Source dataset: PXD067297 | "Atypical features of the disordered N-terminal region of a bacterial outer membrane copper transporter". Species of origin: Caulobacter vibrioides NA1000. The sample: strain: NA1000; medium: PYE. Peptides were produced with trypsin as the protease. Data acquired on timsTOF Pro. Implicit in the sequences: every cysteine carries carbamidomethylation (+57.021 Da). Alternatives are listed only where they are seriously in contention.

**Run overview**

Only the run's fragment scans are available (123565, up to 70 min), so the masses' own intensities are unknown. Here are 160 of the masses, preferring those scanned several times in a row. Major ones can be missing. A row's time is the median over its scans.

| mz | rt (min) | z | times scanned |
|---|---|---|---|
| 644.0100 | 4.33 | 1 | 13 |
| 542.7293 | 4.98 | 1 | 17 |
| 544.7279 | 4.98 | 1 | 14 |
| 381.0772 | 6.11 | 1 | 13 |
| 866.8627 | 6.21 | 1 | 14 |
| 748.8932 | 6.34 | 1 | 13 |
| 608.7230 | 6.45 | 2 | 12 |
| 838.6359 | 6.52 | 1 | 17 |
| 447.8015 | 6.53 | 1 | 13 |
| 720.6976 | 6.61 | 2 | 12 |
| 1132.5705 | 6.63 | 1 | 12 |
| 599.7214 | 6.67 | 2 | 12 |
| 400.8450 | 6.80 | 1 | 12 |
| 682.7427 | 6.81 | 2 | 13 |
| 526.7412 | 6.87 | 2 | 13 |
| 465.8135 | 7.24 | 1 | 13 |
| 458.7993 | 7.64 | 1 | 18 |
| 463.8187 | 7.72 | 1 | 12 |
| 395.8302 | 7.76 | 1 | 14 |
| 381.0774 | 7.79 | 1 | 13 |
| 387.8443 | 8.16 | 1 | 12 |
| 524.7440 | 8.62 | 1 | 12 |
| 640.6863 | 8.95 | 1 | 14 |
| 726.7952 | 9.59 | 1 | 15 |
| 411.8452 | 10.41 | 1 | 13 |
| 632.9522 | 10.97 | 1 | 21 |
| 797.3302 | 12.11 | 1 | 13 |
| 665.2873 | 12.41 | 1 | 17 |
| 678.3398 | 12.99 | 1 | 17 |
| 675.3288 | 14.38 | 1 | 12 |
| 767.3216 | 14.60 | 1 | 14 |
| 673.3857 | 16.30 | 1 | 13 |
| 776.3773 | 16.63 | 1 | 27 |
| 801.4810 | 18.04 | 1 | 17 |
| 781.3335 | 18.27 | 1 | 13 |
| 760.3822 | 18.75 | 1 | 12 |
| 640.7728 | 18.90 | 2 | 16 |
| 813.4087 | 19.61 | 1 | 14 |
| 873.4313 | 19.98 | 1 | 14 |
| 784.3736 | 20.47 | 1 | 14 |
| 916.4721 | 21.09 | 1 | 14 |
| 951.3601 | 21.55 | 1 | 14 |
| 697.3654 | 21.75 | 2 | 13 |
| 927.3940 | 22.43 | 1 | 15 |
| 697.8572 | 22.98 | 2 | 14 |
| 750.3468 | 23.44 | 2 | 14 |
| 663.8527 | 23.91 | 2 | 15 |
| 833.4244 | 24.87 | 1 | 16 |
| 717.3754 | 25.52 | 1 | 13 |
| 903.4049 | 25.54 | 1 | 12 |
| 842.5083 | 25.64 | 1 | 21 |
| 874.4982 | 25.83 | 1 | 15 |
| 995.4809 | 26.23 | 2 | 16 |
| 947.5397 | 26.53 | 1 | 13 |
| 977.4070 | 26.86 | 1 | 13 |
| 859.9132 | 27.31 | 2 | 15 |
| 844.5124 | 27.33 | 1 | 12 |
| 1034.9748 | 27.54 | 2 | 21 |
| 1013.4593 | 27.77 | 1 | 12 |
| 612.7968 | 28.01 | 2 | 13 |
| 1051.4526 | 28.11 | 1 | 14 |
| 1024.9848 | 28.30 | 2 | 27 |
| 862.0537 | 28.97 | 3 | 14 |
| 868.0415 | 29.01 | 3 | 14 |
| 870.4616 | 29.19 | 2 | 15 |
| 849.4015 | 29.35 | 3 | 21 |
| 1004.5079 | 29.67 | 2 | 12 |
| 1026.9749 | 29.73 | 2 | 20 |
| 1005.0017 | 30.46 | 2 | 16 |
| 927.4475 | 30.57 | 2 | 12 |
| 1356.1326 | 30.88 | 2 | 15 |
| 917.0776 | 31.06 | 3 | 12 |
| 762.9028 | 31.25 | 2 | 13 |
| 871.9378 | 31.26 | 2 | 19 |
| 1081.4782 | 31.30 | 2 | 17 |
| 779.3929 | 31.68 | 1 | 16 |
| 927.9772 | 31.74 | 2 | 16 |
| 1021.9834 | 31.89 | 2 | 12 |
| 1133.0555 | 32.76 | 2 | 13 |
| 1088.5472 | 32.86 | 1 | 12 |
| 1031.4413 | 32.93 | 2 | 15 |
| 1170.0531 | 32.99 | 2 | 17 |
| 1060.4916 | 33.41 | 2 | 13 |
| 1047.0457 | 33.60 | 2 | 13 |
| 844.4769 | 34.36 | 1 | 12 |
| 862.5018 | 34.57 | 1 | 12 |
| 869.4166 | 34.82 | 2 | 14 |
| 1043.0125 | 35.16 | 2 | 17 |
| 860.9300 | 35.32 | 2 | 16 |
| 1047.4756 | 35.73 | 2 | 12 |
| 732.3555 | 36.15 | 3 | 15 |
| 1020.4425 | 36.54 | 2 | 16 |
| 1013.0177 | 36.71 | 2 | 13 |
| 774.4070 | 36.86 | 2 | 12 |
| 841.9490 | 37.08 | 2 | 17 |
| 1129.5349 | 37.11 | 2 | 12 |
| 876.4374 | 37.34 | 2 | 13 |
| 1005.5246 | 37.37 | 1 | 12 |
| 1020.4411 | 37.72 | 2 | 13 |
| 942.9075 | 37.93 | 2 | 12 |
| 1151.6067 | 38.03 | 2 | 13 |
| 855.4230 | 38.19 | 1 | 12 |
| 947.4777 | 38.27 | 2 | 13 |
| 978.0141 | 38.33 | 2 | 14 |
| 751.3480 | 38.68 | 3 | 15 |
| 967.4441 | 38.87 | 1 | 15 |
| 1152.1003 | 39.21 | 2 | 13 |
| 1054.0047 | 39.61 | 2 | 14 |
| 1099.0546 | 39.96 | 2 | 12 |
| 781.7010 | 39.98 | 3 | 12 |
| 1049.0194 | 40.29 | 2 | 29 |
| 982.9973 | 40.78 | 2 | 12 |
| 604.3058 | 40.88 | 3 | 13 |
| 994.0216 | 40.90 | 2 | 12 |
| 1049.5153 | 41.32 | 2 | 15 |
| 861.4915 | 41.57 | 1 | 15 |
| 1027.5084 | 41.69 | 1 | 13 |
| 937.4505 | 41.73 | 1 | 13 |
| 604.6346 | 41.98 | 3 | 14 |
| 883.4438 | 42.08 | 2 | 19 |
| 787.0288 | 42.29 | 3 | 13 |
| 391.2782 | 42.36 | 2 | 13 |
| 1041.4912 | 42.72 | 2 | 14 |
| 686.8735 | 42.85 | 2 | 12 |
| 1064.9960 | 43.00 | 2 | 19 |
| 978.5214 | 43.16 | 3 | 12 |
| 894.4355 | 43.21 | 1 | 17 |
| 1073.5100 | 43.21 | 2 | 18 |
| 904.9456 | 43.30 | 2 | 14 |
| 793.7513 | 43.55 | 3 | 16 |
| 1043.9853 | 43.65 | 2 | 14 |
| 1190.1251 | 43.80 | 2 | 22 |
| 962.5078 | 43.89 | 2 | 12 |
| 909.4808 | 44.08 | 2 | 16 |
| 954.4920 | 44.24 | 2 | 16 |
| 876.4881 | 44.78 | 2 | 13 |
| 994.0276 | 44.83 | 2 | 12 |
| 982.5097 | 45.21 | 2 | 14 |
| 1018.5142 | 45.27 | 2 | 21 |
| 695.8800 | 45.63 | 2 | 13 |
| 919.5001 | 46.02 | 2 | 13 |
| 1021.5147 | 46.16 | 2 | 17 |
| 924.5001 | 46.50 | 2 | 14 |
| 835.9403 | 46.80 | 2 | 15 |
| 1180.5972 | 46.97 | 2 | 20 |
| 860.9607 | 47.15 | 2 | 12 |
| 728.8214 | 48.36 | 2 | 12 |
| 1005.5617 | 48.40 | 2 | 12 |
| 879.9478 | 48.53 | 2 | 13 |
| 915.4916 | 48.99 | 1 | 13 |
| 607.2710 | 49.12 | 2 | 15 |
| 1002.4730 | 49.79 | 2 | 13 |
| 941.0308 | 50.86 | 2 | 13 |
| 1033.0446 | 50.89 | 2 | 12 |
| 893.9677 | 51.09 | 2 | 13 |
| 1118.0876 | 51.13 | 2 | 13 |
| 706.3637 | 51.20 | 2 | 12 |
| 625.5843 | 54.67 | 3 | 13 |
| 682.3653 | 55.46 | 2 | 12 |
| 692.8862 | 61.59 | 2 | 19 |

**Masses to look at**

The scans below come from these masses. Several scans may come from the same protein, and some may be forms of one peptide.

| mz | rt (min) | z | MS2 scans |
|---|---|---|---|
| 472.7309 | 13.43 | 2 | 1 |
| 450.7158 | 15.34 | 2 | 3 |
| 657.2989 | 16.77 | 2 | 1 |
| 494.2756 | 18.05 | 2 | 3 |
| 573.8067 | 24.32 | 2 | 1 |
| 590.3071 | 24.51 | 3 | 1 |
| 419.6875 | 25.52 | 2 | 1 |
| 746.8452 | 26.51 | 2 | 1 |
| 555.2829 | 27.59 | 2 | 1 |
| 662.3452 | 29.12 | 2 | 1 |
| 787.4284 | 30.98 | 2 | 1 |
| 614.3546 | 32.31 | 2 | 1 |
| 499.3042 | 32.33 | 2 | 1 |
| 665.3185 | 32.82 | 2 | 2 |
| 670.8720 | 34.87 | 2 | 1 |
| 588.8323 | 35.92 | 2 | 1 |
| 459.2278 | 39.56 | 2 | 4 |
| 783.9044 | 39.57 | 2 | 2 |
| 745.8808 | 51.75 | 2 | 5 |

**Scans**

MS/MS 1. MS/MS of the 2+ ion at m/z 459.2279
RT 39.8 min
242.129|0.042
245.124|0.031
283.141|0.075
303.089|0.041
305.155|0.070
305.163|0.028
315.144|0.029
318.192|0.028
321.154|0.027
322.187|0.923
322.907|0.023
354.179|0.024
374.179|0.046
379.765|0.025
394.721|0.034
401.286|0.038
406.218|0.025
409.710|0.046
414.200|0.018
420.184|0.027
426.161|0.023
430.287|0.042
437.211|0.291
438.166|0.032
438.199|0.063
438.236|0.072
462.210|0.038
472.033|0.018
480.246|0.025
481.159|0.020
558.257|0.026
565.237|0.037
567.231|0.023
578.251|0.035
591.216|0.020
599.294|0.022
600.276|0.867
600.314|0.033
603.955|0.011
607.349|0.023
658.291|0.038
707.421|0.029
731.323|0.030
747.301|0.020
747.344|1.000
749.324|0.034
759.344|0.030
Interpreted peaks: 322.187 -> y2 +FR, 437.211 -> y3 +D, 600.276 -> y4 +Y, 747.344 -> y5 +F, 374.179 -> y5^2+, 305.163 -> y2-17, 420.184 -> y3-17
Best candidate: GLFYDFR (confidence 98%)
Source protein: 3-isopropylmalate dehydratase small subunit (leuD, B8GY65)

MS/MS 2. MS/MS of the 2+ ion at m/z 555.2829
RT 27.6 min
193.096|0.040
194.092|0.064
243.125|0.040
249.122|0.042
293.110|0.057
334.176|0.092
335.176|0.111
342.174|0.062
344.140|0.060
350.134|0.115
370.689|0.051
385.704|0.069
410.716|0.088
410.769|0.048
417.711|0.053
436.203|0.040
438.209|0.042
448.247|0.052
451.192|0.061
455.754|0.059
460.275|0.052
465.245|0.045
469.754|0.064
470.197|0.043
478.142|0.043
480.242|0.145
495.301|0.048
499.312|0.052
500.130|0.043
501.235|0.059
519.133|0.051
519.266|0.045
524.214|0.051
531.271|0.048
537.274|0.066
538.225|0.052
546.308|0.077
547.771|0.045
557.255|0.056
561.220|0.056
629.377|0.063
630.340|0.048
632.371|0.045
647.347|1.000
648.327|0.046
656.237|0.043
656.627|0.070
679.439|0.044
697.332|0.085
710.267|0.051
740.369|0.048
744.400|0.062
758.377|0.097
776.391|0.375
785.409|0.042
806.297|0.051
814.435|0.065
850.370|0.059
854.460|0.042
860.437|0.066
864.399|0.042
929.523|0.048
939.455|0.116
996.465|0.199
Interpreted peaks: 647.347 -> y6, 776.391 -> y7 +E, 939.455 -> y8 +Y, 996.465 -> y9 +G, 334.176 -> b3 +LGY, 758.377 -> y7-18, 350.134 -> internal GYE
Best candidate: LGYEPNFAAK (confidence 90%)
Source protein: LacI-family transcriptional regulator (CCNA_01699, A0A0H3CA26)

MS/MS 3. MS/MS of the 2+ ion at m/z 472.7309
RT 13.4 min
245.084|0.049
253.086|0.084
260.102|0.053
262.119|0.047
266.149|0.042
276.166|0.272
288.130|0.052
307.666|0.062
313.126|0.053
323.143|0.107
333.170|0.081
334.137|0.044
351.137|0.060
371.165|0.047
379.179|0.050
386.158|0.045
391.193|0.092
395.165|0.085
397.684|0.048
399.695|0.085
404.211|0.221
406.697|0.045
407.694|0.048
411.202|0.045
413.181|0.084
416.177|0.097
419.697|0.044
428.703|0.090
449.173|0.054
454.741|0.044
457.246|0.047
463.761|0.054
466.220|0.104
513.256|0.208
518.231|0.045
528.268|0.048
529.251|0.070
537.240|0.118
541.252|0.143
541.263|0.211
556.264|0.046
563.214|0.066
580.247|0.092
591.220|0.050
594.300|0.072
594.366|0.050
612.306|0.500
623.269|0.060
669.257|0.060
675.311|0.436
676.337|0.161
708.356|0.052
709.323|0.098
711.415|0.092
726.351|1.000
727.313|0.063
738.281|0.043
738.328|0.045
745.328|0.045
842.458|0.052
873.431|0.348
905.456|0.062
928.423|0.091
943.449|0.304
Interpreted peaks: 404.211 -> y4, 541.263 -> y5 +H, 612.306 -> y6 +A, 726.351 -> y7 +N, 873.431 -> y8 +F, 541.252 -> b5, 594.300 -> y6-18, 708.356 -> y7-18, 709.323 -> y7-17, 428.703 -> y8-17^2+, 513.256 -> a5, 323.143 -> internal NAH, 395.165 -> internal HAAD
Best candidate: AFNAHAADK (confidence 99%)
Source protein: S-adenosylmethionine-dependent methyltransferase (CCNA_00065, A0A0H3C5V4)

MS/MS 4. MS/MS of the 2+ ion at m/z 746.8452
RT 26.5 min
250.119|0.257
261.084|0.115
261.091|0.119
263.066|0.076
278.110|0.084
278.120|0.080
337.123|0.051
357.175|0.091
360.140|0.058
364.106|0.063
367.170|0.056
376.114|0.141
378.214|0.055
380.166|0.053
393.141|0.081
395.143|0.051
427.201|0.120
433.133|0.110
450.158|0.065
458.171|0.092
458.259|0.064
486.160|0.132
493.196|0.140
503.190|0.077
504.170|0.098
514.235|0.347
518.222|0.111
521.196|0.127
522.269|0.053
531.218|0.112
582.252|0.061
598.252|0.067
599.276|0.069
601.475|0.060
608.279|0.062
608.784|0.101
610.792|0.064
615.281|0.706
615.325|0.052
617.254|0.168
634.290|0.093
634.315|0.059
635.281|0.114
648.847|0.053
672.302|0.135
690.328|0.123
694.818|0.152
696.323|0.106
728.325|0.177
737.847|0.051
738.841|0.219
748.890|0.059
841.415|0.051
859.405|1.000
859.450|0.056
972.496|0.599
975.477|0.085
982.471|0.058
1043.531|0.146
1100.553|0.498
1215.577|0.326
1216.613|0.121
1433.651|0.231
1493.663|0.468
Interpreted peaks: 427.201 -> y3 +HDR, 514.235 -> y4 +S, 615.281 -> y5 +T, 859.405 -> y7 +LM, 972.496 -> y8 +L, 1043.531 -> y9 +A, 522.269 -> y9^2+, 1100.553 -> y10 +G, 1215.577 -> y11 +D, 278.110 -> b2 +NY, 393.141 -> b3 +D, 450.158 -> b4 +G, 521.196 -> b5 +A, 634.290 -> b6 +L, 598.252 -> y5-17, 728.325 -> y6-18, 599.276 -> y11-18^2+, 261.084 -> b2-17, 376.114 -> b3-17, 433.133 -> b4-17, 503.190 -> b5-18, 504.170 -> b5-17, 617.254 -> b6-17, 250.119 -> a2, 737.847 -> precursor-18^2+, 357.175 -> internal DGAL
Best candidate: NYDGALLMTSHDR (confidence 99%)
Source protein: Probable ATP-binding protein YbiT (CCNA_01050, A0A0H3C5C8)

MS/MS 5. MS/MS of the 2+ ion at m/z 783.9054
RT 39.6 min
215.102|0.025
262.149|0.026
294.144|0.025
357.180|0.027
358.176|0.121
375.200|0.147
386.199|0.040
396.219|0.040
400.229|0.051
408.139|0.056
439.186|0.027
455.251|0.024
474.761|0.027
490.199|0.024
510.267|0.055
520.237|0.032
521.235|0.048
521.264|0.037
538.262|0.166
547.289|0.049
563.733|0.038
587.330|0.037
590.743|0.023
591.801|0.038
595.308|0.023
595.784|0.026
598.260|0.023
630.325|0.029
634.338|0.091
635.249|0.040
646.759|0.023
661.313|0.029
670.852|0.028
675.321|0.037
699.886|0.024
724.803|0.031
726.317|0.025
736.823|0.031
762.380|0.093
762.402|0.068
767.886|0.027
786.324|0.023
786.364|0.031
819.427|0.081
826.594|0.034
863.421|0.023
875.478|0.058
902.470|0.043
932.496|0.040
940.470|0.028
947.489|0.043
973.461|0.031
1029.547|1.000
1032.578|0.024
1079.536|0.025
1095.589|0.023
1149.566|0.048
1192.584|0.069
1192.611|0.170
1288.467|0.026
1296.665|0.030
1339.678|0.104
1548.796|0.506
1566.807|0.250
Interpreted peaks: 400.229 -> y3 +PQR, 547.289 -> y4 +F, 634.338 -> y5 +S, 762.380 -> y6 +Q, 875.478 -> y7 +L, 932.496 -> y8 +G, 1029.547 -> y9 +P, 1192.611 -> y10 +Y, 1339.678 -> y11 +F, 375.200 -> b3 +QVF, 538.262 -> b4 +Y, 358.176 -> b3-17, 521.235 -> b4-17, 675.321 -> b6-17, 1149.566 -> b10-18, 510.267 -> a4, 1566.807 -> precursor, 630.325 -> internal PGLQSF
Best candidate: QVFYPGLQSFPQR (confidence 99%)
Source protein: L-methionine gamma-lyase (CCNA_03271, A0A0H3CCV9)

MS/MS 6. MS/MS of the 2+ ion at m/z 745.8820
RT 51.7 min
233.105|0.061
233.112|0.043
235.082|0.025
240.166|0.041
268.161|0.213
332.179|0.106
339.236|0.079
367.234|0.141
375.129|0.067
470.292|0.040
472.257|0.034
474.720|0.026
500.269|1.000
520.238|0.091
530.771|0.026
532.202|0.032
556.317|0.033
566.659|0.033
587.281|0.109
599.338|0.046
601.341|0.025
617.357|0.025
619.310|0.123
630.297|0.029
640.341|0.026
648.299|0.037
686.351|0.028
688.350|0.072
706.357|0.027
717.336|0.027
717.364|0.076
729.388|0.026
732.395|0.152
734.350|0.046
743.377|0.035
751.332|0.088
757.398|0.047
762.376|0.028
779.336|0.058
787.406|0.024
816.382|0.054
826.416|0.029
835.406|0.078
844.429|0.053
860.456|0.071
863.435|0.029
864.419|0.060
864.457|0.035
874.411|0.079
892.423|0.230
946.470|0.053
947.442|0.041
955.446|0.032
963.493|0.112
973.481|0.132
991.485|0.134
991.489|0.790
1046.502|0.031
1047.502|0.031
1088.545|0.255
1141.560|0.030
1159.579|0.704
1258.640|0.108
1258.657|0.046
Interpreted peaks: 648.299 -> y5, 779.336 -> y6 +M, 892.423 -> y7 +L, 991.489 -> y8 +V, 500.269 -> b5, 599.338 -> b6 +V, 630.297 -> y5-18, 874.411 -> y7-18, 973.481 -> y8-18, 268.161 -> b3-18, 367.234 -> b4-18
Best candidate: IATVDVLMWTEGR (confidence 50%); alternatively something else (confidence 50%)
Source protein: Thioesterase (B7Z12_01150, A0A258DG49), if the peptide is right

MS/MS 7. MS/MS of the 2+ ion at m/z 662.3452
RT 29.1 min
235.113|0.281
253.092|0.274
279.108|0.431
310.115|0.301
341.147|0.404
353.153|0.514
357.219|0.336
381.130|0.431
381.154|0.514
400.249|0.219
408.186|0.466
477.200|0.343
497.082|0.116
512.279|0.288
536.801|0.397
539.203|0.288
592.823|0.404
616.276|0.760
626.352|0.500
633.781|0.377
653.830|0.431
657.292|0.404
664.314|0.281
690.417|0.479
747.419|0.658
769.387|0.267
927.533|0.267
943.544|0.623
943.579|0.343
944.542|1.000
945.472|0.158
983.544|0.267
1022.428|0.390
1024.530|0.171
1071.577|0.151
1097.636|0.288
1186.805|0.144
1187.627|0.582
Interpreted peaks: 747.419 -> y7, 943.544 -> y9 +PV, 1071.577 -> y11 +GA, 253.092 -> b2 +HD, 310.115 -> b3 +G, 381.154 -> b4 +A, 616.276 -> b7-18, 653.830 -> precursor-17^2+, 341.147 -> internal DGAP
Best candidate: HDGAPVGSIMLAR (confidence 60%); alternatively something else (confidence 40%)
Source protein: N-acetylglutamate synthase domain protein (CCNA_00191, A0A0H3C2Z8), if the peptide is right

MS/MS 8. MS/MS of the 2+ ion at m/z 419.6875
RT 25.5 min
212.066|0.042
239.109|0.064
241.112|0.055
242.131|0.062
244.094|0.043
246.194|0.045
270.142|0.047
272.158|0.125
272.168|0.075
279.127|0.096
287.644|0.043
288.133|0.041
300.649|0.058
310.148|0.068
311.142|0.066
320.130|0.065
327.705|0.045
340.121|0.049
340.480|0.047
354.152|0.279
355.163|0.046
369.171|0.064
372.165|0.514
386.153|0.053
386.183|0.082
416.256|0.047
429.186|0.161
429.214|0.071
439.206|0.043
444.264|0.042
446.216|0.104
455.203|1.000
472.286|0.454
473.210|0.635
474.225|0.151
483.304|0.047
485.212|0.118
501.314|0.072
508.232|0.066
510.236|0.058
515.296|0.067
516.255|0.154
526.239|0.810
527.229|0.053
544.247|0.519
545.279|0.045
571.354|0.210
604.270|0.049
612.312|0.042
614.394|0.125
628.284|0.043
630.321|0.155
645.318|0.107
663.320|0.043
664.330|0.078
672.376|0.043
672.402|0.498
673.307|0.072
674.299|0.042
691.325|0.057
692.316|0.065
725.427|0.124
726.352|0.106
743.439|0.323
Interpreted peaks: 604.270 -> y5, 372.165 -> b3 +SFH, 473.210 -> b4 +T, 544.247 -> b5 +A, 691.325 -> b6 +F, 354.152 -> b3-18, 455.203 -> b4-18, 526.239 -> b5-18, 673.307 -> b6-18, 516.255 -> a5, 663.320 -> a6, 310.148 -> internal HTA, 386.183 -> internal FHT
Best candidate: SFHTAFE (confidence 98%)
Source protein: Uncharacterized protein (CCNA_01533, A0A0H3C7L3)

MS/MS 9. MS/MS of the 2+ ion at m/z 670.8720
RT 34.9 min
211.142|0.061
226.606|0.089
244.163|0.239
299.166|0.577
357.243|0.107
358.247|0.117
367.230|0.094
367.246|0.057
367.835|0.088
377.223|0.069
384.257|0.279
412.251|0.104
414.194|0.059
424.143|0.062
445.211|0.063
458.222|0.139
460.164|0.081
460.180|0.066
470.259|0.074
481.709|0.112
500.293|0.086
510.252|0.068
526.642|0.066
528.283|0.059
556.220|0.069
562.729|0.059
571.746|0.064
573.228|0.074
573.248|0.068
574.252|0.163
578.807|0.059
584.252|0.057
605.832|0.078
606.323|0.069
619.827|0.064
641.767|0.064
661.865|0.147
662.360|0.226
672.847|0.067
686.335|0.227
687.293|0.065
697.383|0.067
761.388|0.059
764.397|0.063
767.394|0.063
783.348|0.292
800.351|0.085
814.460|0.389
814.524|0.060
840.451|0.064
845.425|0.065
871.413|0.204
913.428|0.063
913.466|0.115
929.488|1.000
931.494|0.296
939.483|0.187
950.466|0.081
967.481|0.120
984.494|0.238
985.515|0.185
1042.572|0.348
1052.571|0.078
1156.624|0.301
Interpreted peaks: 244.163 -> y2 +PK, 357.243 -> y3 +I, 814.460 -> y7, 929.488 -> y8 +D, 1042.572 -> y9 +I, 1156.624 -> y10 +N, 578.807 -> y10^2+, 299.166 -> b3 +LAN, 412.251 -> b4 +I, 871.413 -> b8, 984.494 -> b9 +I, 510.252 -> b5-17, 967.481 -> b9-17, 384.257 -> a4, 661.865 -> precursor-18^2+, 662.360 -> precursor-17^2+, 211.142 -> internal IP, 414.194 -> internal ANID, 458.222 -> internal TDQI, 460.164 -> internal DTDQ, 470.259 -> internal DQII
Best candidate: LANIDTDQIIPK (confidence 99%)
Source protein: 3-isopropylmalate dehydratase small subunit (leuD, B8GY65)

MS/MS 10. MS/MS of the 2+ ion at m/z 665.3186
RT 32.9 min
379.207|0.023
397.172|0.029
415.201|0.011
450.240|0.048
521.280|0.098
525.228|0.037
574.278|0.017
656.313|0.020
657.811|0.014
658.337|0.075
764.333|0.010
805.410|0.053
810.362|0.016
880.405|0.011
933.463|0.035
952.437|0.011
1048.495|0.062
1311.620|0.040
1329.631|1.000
Interpreted peaks: 379.207 -> y3 +FGR, 450.240 -> y4 +A, 521.280 -> y5 +A, 658.337 -> y6 +H, 805.410 -> y7 +F, 933.463 -> y8 +Q, 1048.495 -> y9 +D, 574.278 -> y10^2+ +V, 397.172 -> b4, 525.228 -> b5 +Q, 880.405 -> b8 +FHA, 656.313 -> precursor-18^2+, 1329.631 -> precursor
Best candidate: (-17.03)-QAVDQFHAAFGR (confidence 99%)
Source protein: S-adenosylmethionine-dependent methyltransferase (CCNA_00065, A0A0H3C5V4)

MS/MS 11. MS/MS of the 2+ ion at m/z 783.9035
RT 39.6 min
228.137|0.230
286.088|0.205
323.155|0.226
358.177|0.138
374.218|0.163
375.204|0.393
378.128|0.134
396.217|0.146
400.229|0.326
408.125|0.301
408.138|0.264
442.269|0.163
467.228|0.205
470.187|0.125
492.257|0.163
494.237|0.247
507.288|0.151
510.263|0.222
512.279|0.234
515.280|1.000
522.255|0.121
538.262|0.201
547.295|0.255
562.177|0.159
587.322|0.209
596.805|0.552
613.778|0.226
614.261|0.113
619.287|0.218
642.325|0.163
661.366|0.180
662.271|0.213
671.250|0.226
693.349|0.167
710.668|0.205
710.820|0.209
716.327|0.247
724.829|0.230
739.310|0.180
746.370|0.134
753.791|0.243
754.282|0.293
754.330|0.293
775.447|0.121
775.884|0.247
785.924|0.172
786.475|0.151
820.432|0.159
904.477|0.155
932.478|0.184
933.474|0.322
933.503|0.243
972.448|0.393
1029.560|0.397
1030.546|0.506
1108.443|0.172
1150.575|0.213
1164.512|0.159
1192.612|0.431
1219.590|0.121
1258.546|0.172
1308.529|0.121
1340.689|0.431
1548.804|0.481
The same precursor as scan 5 and at about the same time. Recurring here: that scan's b3, b4, y3, y4, y8, y9 and y10.
Interpreted peaks: 400.229 -> y3 +PQR, 547.295 -> y4 +F, 932.478 -> y8, 1029.560 -> y9 +P, 515.280 -> y9^2+, 1192.612 -> y10 +Y, 596.805 -> y10^2+, 228.137 -> b2 +QV, 375.204 -> b3 +F, 538.262 -> b4 +Y, 933.474 -> b8, 358.177 -> b3-17, 1150.575 -> b10-17
Best candidate: QVFYPGLQSFPQR (confidence 99%)
Source protein: L-methionine gamma-lyase (CCNA_03271, A0A0H3CCV9)

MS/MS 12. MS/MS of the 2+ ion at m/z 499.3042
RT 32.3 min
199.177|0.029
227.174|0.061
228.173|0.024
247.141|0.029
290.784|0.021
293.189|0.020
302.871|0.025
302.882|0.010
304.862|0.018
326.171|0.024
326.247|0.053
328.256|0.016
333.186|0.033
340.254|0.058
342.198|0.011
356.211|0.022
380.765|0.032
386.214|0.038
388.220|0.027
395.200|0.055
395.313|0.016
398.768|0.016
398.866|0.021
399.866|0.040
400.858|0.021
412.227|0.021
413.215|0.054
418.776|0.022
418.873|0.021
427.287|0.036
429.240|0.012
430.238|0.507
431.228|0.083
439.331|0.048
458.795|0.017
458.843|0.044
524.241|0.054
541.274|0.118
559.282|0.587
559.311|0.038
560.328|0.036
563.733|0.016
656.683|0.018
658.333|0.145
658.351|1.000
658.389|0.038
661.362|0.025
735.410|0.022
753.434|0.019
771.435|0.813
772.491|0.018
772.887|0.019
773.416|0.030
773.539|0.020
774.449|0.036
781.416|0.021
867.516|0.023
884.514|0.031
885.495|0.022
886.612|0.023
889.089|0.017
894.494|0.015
Interpreted peaks: 333.186 -> y3 +SAR, 430.238 -> y4 +P, 559.282 -> y5 +E, 658.351 -> y6 +V, 771.435 -> y7 +L, 884.514 -> y8 +L, 227.174 -> b2 +LL, 340.254 -> b3 +L, 439.331 -> b4 +V, 412.227 -> y4-18, 413.215 -> y4-17, 541.274 -> y5-18, 753.434 -> y7-18, 199.177 -> a2, 326.171 -> internal VEP, 342.198 -> internal LVE
Best candidate: LLLVEPSAR (confidence 99%)
Source protein: N-acetylglutamate synthase domain protein (CCNA_00191, A0A0H3C2Z8)

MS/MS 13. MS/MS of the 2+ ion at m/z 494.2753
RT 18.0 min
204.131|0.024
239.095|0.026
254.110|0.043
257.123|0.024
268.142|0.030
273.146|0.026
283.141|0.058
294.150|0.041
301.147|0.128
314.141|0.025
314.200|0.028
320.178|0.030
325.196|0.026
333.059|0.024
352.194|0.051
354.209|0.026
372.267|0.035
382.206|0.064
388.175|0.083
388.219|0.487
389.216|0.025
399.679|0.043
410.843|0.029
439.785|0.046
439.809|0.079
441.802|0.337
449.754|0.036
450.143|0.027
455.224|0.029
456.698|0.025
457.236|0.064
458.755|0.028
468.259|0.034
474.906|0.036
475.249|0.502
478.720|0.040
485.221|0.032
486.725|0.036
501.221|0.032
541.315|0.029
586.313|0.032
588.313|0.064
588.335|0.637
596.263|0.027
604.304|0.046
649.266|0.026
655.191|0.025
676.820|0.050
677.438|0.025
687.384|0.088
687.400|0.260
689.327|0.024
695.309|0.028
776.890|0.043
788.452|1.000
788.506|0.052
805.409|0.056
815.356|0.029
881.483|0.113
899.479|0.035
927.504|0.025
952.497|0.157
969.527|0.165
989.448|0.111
Interpreted peaks: 204.131 -> y2 +GK, 388.219 -> y4 +PS, 475.249 -> y5 +S, 588.335 -> y6 +I, 687.400 -> y7 +V, 788.452 -> y8 +T, 458.755 -> y9^2+ +Q, 301.147 -> b3 +AQT, 457.236 -> y5-18, 899.479 -> y9-17, 449.754 -> y9-18^2+, 283.141 -> b3-18, 382.206 -> b4-18
Best candidate: AQTVISPSGK (confidence 99%)
Source protein: 3-isopropylmalate dehydratase small subunit (leuD, B8GY65)

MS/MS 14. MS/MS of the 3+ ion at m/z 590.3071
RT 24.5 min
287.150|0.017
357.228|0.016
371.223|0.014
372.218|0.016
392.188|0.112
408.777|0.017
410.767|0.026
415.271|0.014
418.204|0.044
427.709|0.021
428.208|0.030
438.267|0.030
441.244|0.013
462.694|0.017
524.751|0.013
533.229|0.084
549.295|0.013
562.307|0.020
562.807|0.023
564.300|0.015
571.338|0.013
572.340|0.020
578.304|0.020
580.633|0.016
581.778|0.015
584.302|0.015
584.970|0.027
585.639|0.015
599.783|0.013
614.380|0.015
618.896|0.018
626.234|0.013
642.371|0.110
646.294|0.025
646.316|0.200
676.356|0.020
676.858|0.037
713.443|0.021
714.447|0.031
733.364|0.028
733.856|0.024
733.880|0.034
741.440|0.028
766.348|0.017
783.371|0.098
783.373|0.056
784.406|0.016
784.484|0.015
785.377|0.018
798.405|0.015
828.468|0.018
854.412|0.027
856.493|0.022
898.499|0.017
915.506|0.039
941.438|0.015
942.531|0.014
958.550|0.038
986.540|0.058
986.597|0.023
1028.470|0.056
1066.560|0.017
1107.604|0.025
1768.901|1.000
Interpreted peaks: 418.204 -> y3 +NER, 533.229 -> y4 +D, 646.316 -> y5 +I, 783.373 -> y6 +H, 392.188 -> y6^2+, 854.412 -> y7 +A, 427.709 -> y7^2+, 941.438 -> y8 +S, 1028.470 -> y9 +S, 599.783 -> y11^2+ +AV, 733.364 -> y14^2+ +PGL, 571.338 -> b5, 642.371 -> b6 +A, 741.440 -> b7 +V, 371.223 -> b7^2+, 828.468 -> b8 +S, 915.506 -> b9 +S, 986.540 -> b10 +A, 562.307 -> b11^2+ +H, 676.356 -> b13^2+ +ID, 766.348 -> y6-17, 287.150 -> b2-17, 614.380 -> a6, 713.443 -> a7, 958.550 -> a10, 584.302 -> precursor-18^3+, 1768.901 -> precursor, 438.267 -> internal PGLAV, 562.807 -> b11^2+ iso1
Best candidate: FRPGLAVSSAHIDNER (confidence 99%)
Source protein: LacI-family transcriptional regulator (CCNA_01699, A0A0H3CA26)

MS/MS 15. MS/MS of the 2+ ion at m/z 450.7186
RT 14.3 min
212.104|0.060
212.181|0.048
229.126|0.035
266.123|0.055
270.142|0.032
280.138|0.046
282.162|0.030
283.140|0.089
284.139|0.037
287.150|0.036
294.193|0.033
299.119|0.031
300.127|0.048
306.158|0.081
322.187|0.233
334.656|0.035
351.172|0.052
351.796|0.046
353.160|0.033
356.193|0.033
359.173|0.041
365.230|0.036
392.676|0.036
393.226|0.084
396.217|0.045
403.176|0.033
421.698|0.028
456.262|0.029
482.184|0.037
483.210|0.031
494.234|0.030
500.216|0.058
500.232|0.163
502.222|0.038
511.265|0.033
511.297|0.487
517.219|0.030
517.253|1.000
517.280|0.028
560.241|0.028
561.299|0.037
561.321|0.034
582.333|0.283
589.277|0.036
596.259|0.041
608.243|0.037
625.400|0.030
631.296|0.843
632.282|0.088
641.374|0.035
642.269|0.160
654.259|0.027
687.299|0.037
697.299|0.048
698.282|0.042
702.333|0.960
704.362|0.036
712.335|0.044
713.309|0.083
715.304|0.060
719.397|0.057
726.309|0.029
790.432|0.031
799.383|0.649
Interpreted peaks: 306.158 -> y2 +MR, 517.253 -> y4 +PN, 631.296 -> y5 +N, 702.333 -> y6 +A, 799.383 -> y7 +P, 270.142 -> b3 +TPA, 403.176 -> y3-17, 500.232 -> y4-17, 212.104 -> internal NP, 283.140 -> internal PAN, 494.234 -> internal PANPN
Best candidate: TPANPNMR (confidence 99%)
Source protein: L-methionine gamma-lyase (CCNA_03271, A0A0H3CCV9)

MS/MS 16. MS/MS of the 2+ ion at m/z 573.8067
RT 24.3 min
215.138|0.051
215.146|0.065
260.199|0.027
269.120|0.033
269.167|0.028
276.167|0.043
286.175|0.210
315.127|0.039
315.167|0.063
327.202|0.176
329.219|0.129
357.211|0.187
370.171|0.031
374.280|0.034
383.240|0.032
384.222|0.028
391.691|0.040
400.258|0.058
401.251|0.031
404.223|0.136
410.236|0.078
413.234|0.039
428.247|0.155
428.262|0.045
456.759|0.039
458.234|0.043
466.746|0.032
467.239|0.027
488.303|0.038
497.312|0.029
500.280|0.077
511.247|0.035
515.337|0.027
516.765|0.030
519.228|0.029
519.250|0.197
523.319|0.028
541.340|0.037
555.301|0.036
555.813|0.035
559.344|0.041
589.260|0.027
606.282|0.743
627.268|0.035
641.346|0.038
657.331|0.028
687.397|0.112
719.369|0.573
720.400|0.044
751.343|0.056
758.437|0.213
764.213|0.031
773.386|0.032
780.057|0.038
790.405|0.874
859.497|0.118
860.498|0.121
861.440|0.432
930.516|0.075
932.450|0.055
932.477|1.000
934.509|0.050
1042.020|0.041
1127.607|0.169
Interpreted peaks: 276.167 -> y2 +TR, 404.223 -> y3 +Q, 519.250 -> y4 +D, 606.282 -> y5 +S, 719.369 -> y6 +I, 790.405 -> y7 +A, 861.440 -> y8 +A, 932.477 -> y9 +A, 466.746 -> y9^2+, 215.138 -> b2 +TL, 286.175 -> b3 +A, 357.211 -> b4 +A, 428.247 -> b5 +A, 541.340 -> b6 +I, 589.260 -> y5-17, 773.386 -> y7-17, 458.234 -> y9-17^2+, 410.236 -> b5-18, 523.319 -> b6-18, 329.219 -> a4, 327.202 -> internal LAAA
Best candidate: TLAAAISDQTR (confidence 99%)
Source protein: L-methionine gamma-lyase (CCNA_03271, A0A0H3CCV9)

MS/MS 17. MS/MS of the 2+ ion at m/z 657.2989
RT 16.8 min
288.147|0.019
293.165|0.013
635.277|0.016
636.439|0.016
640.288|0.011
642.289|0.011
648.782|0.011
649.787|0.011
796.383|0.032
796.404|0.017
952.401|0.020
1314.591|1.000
Interpreted peaks: 796.404 -> y7, 288.147 -> b2 +MR, 648.782 -> precursor-17^2+
Best candidate: MRDDQTGFSTR (confidence 60%); alternatively something else (confidence 40%)
Source protein: L-methionine gamma-lyase (CCNA_03271, A0A0H3CCV9), if the peptide is right

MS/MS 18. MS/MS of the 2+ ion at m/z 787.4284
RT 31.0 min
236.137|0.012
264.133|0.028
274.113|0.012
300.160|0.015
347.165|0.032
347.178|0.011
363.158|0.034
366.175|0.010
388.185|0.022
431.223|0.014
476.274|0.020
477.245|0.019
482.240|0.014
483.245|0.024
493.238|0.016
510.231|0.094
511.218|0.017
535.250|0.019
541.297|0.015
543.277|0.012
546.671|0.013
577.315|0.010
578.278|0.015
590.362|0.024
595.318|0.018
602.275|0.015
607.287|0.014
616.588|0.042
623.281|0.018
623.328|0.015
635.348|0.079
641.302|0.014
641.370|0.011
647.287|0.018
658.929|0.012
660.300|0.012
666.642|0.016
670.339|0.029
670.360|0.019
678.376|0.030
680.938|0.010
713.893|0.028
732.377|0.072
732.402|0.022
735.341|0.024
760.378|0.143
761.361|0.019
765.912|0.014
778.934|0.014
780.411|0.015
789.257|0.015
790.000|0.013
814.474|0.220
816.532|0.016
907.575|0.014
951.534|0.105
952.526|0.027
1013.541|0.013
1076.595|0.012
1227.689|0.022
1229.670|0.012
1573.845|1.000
Interpreted peaks: 476.274 -> y4, 814.474 -> y7 +PQL, 951.534 -> y8 +H, 1227.689 -> y10 +YL, 678.376 -> y11^2+ +Q, 713.893 -> y12^2+ +A, 347.178 -> b3 +FAQ, 510.231 -> b4 +Y, 623.328 -> b5 +L, 760.378 -> b6 +H, 482.240 -> a4, 1573.845 -> precursor, 541.297 -> internal PQLTT
Best candidate: FAQYLHPQLTTVR (confidence 99%)
Source protein: LacI-family transcriptional regulator (CCNA_01699, A0A0H3CA26)

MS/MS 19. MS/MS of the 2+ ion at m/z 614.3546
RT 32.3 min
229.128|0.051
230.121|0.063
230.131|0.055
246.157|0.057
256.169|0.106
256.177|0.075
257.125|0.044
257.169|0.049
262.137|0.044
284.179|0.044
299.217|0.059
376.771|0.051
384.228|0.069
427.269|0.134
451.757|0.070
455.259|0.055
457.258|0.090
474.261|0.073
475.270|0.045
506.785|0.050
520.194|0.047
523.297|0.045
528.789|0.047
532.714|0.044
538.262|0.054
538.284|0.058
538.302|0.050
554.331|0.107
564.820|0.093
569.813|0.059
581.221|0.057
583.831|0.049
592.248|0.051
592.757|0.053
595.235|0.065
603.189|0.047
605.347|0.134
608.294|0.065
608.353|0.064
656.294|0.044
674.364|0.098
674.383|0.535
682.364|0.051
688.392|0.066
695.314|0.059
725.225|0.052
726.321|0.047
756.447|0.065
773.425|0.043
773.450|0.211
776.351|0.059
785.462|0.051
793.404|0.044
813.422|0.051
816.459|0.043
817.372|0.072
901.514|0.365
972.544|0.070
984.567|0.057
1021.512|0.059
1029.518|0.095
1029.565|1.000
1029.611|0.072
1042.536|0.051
Interpreted peaks: 246.157 -> y2 +AR, 474.261 -> y4 +LD, 674.383 -> y6 +TV, 773.450 -> y7 +V, 901.514 -> y9 +GA, 972.544 -> y10 +A, 1029.565 -> y11 +G, 564.820 -> y12^2+ +V, 256.169 -> b3 +VVG, 384.228 -> b5 +AG, 455.259 -> b6 +A, 554.331 -> b7 +V, 229.128 -> y2-17, 427.269 -> a6, 605.347 -> precursor-18^2+, 257.125 -> internal GAGA
Best candidate: VVGAGAVTVLDAR (confidence 99%)
Source protein: Cyanophycinase (CCNA_00613, A0A0H3C454)

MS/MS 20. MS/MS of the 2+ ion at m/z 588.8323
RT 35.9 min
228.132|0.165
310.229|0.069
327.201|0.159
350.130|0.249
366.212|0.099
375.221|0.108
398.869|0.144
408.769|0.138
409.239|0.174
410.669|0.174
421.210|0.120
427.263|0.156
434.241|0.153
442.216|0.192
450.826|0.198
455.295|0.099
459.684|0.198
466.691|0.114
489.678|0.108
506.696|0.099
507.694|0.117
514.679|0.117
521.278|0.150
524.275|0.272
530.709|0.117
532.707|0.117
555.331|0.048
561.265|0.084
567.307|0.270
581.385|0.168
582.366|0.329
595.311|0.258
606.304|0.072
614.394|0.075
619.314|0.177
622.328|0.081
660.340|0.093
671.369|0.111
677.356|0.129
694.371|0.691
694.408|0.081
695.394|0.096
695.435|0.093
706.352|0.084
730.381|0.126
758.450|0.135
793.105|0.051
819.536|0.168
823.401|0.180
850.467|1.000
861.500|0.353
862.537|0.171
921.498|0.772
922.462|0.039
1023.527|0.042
Interpreted peaks: 409.239 -> y3 +YVK, 524.275 -> y4 +D, 595.311 -> y5 +A, 694.371 -> y6 +V, 850.467 -> y8 +GV, 921.498 -> y9 +A, 327.201 -> b4, 582.366 -> b7 +GVV, 677.356 -> y6-17, 366.212 -> b5-18, 228.132 -> internal VAG
Best candidate: GVVAGVVADYVK (confidence 99%)
Source protein: N-acetylglutamate synthase domain protein (CCNA_00191, A0A0H3C2Z8)

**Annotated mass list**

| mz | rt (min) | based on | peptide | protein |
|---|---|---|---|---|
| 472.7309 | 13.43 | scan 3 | AFNAHAADK | S-adenosylmethionine-dependent methyltransferase (A0A0H3C5V4) |
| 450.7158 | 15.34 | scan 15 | TPANPNMR | L-methionine gamma-lyase (A0A0H3CCV9) |
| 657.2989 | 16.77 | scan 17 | MRDDQTGFSTR (uncertain) | L-methionine gamma-lyase (A0A0H3CCV9), if the peptide is right |
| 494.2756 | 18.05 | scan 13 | AQTVISPSGK | leuD |
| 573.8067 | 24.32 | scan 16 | TLAAAISDQTR | L-methionine gamma-lyase (A0A0H3CCV9) |
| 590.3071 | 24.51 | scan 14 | FRPGLAVSSAHIDNER | LacI-family transcriptional regulator (A0A0H3CA26) |
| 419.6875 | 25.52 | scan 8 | SFHTAFE | Uncharacterized protein (A0A0H3C7L3) |
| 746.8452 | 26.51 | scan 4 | NYDGALLMTSHDR | Probable ATP-binding protein YbiT (A0A0H3C5C8) |
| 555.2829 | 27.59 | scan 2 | LGYEPNFAAK | LacI-family transcriptional regulator (A0A0H3CA26) |
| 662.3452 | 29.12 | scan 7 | HDGAPVGSIMLAR (uncertain) | N-acetylglutamate synthase domain protein (A0A0H3C2Z8), if the peptide is right |
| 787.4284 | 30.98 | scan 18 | FAQYLHPQLTTVR | LacI-family transcriptional regulator (A0A0H3CA26) |
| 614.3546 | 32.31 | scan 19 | VVGAGAVTVLDAR | Cyanophycinase (A0A0H3C454) |
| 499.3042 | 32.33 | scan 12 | LLLVEPSAR | N-acetylglutamate synthase domain protein (A0A0H3C2Z8) |
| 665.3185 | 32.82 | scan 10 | (-17.03)-QAVDQFHAAFGR | S-adenosylmethionine-dependent methyltransferase (A0A0H3C5V4) |
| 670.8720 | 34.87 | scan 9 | LANIDTDQIIPK | leuD |
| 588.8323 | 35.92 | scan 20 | GVVAGVVADYVK | N-acetylglutamate synthase domain protein (A0A0H3C2Z8) |
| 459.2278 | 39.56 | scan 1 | GLFYDFR | leuD |
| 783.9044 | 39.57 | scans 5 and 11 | QVFYPGLQSFPQR | L-methionine gamma-lyase (A0A0H3CCV9) |
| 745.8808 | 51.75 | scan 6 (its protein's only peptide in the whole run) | IATVDVLMWTEGR (only a guess) | Thioesterase (A0A258DG49), if the peptide is right (rests on one peptide) |

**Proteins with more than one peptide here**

- Scans 1, 9 and 13: 3 peptides of 3-isopropylmalate dehydratase small subunit (leuD, B8GY65). These scans cover residues 16-27, 41-47 and 146-155 of its 202 residues.
- Scans 2, 14 and 18: 3 peptides of LacI-family transcriptional regulator (CCNA_01699, A0A0H3CA26). These scans cover residues 43-52, 149-164 and 278-290 of its 335 residues.
- Scans 3 and 10: 2 peptides of S-adenosylmethionine-dependent methyltransferase (CCNA_00065, A0A0H3C5V4). These scans cover residues 51-59 and 225-236 of its 257 residues.
- Scans 5, 11, 15 and 16: 3 peptides of L-methionine gamma-lyase (CCNA_03271, A0A0H3CCV9). These scans cover residues 140-150, 156-163 and 286-298 of its 401 residues. Scan 17 may belong here too.
- Scans 12 and 20: 2 peptides of N-acetylglutamate synthase domain protein (CCNA_00191, A0A0H3C2Z8). These scans cover residues 35-46 and 82-90 of its 158 residues. Scan 7 may belong here too.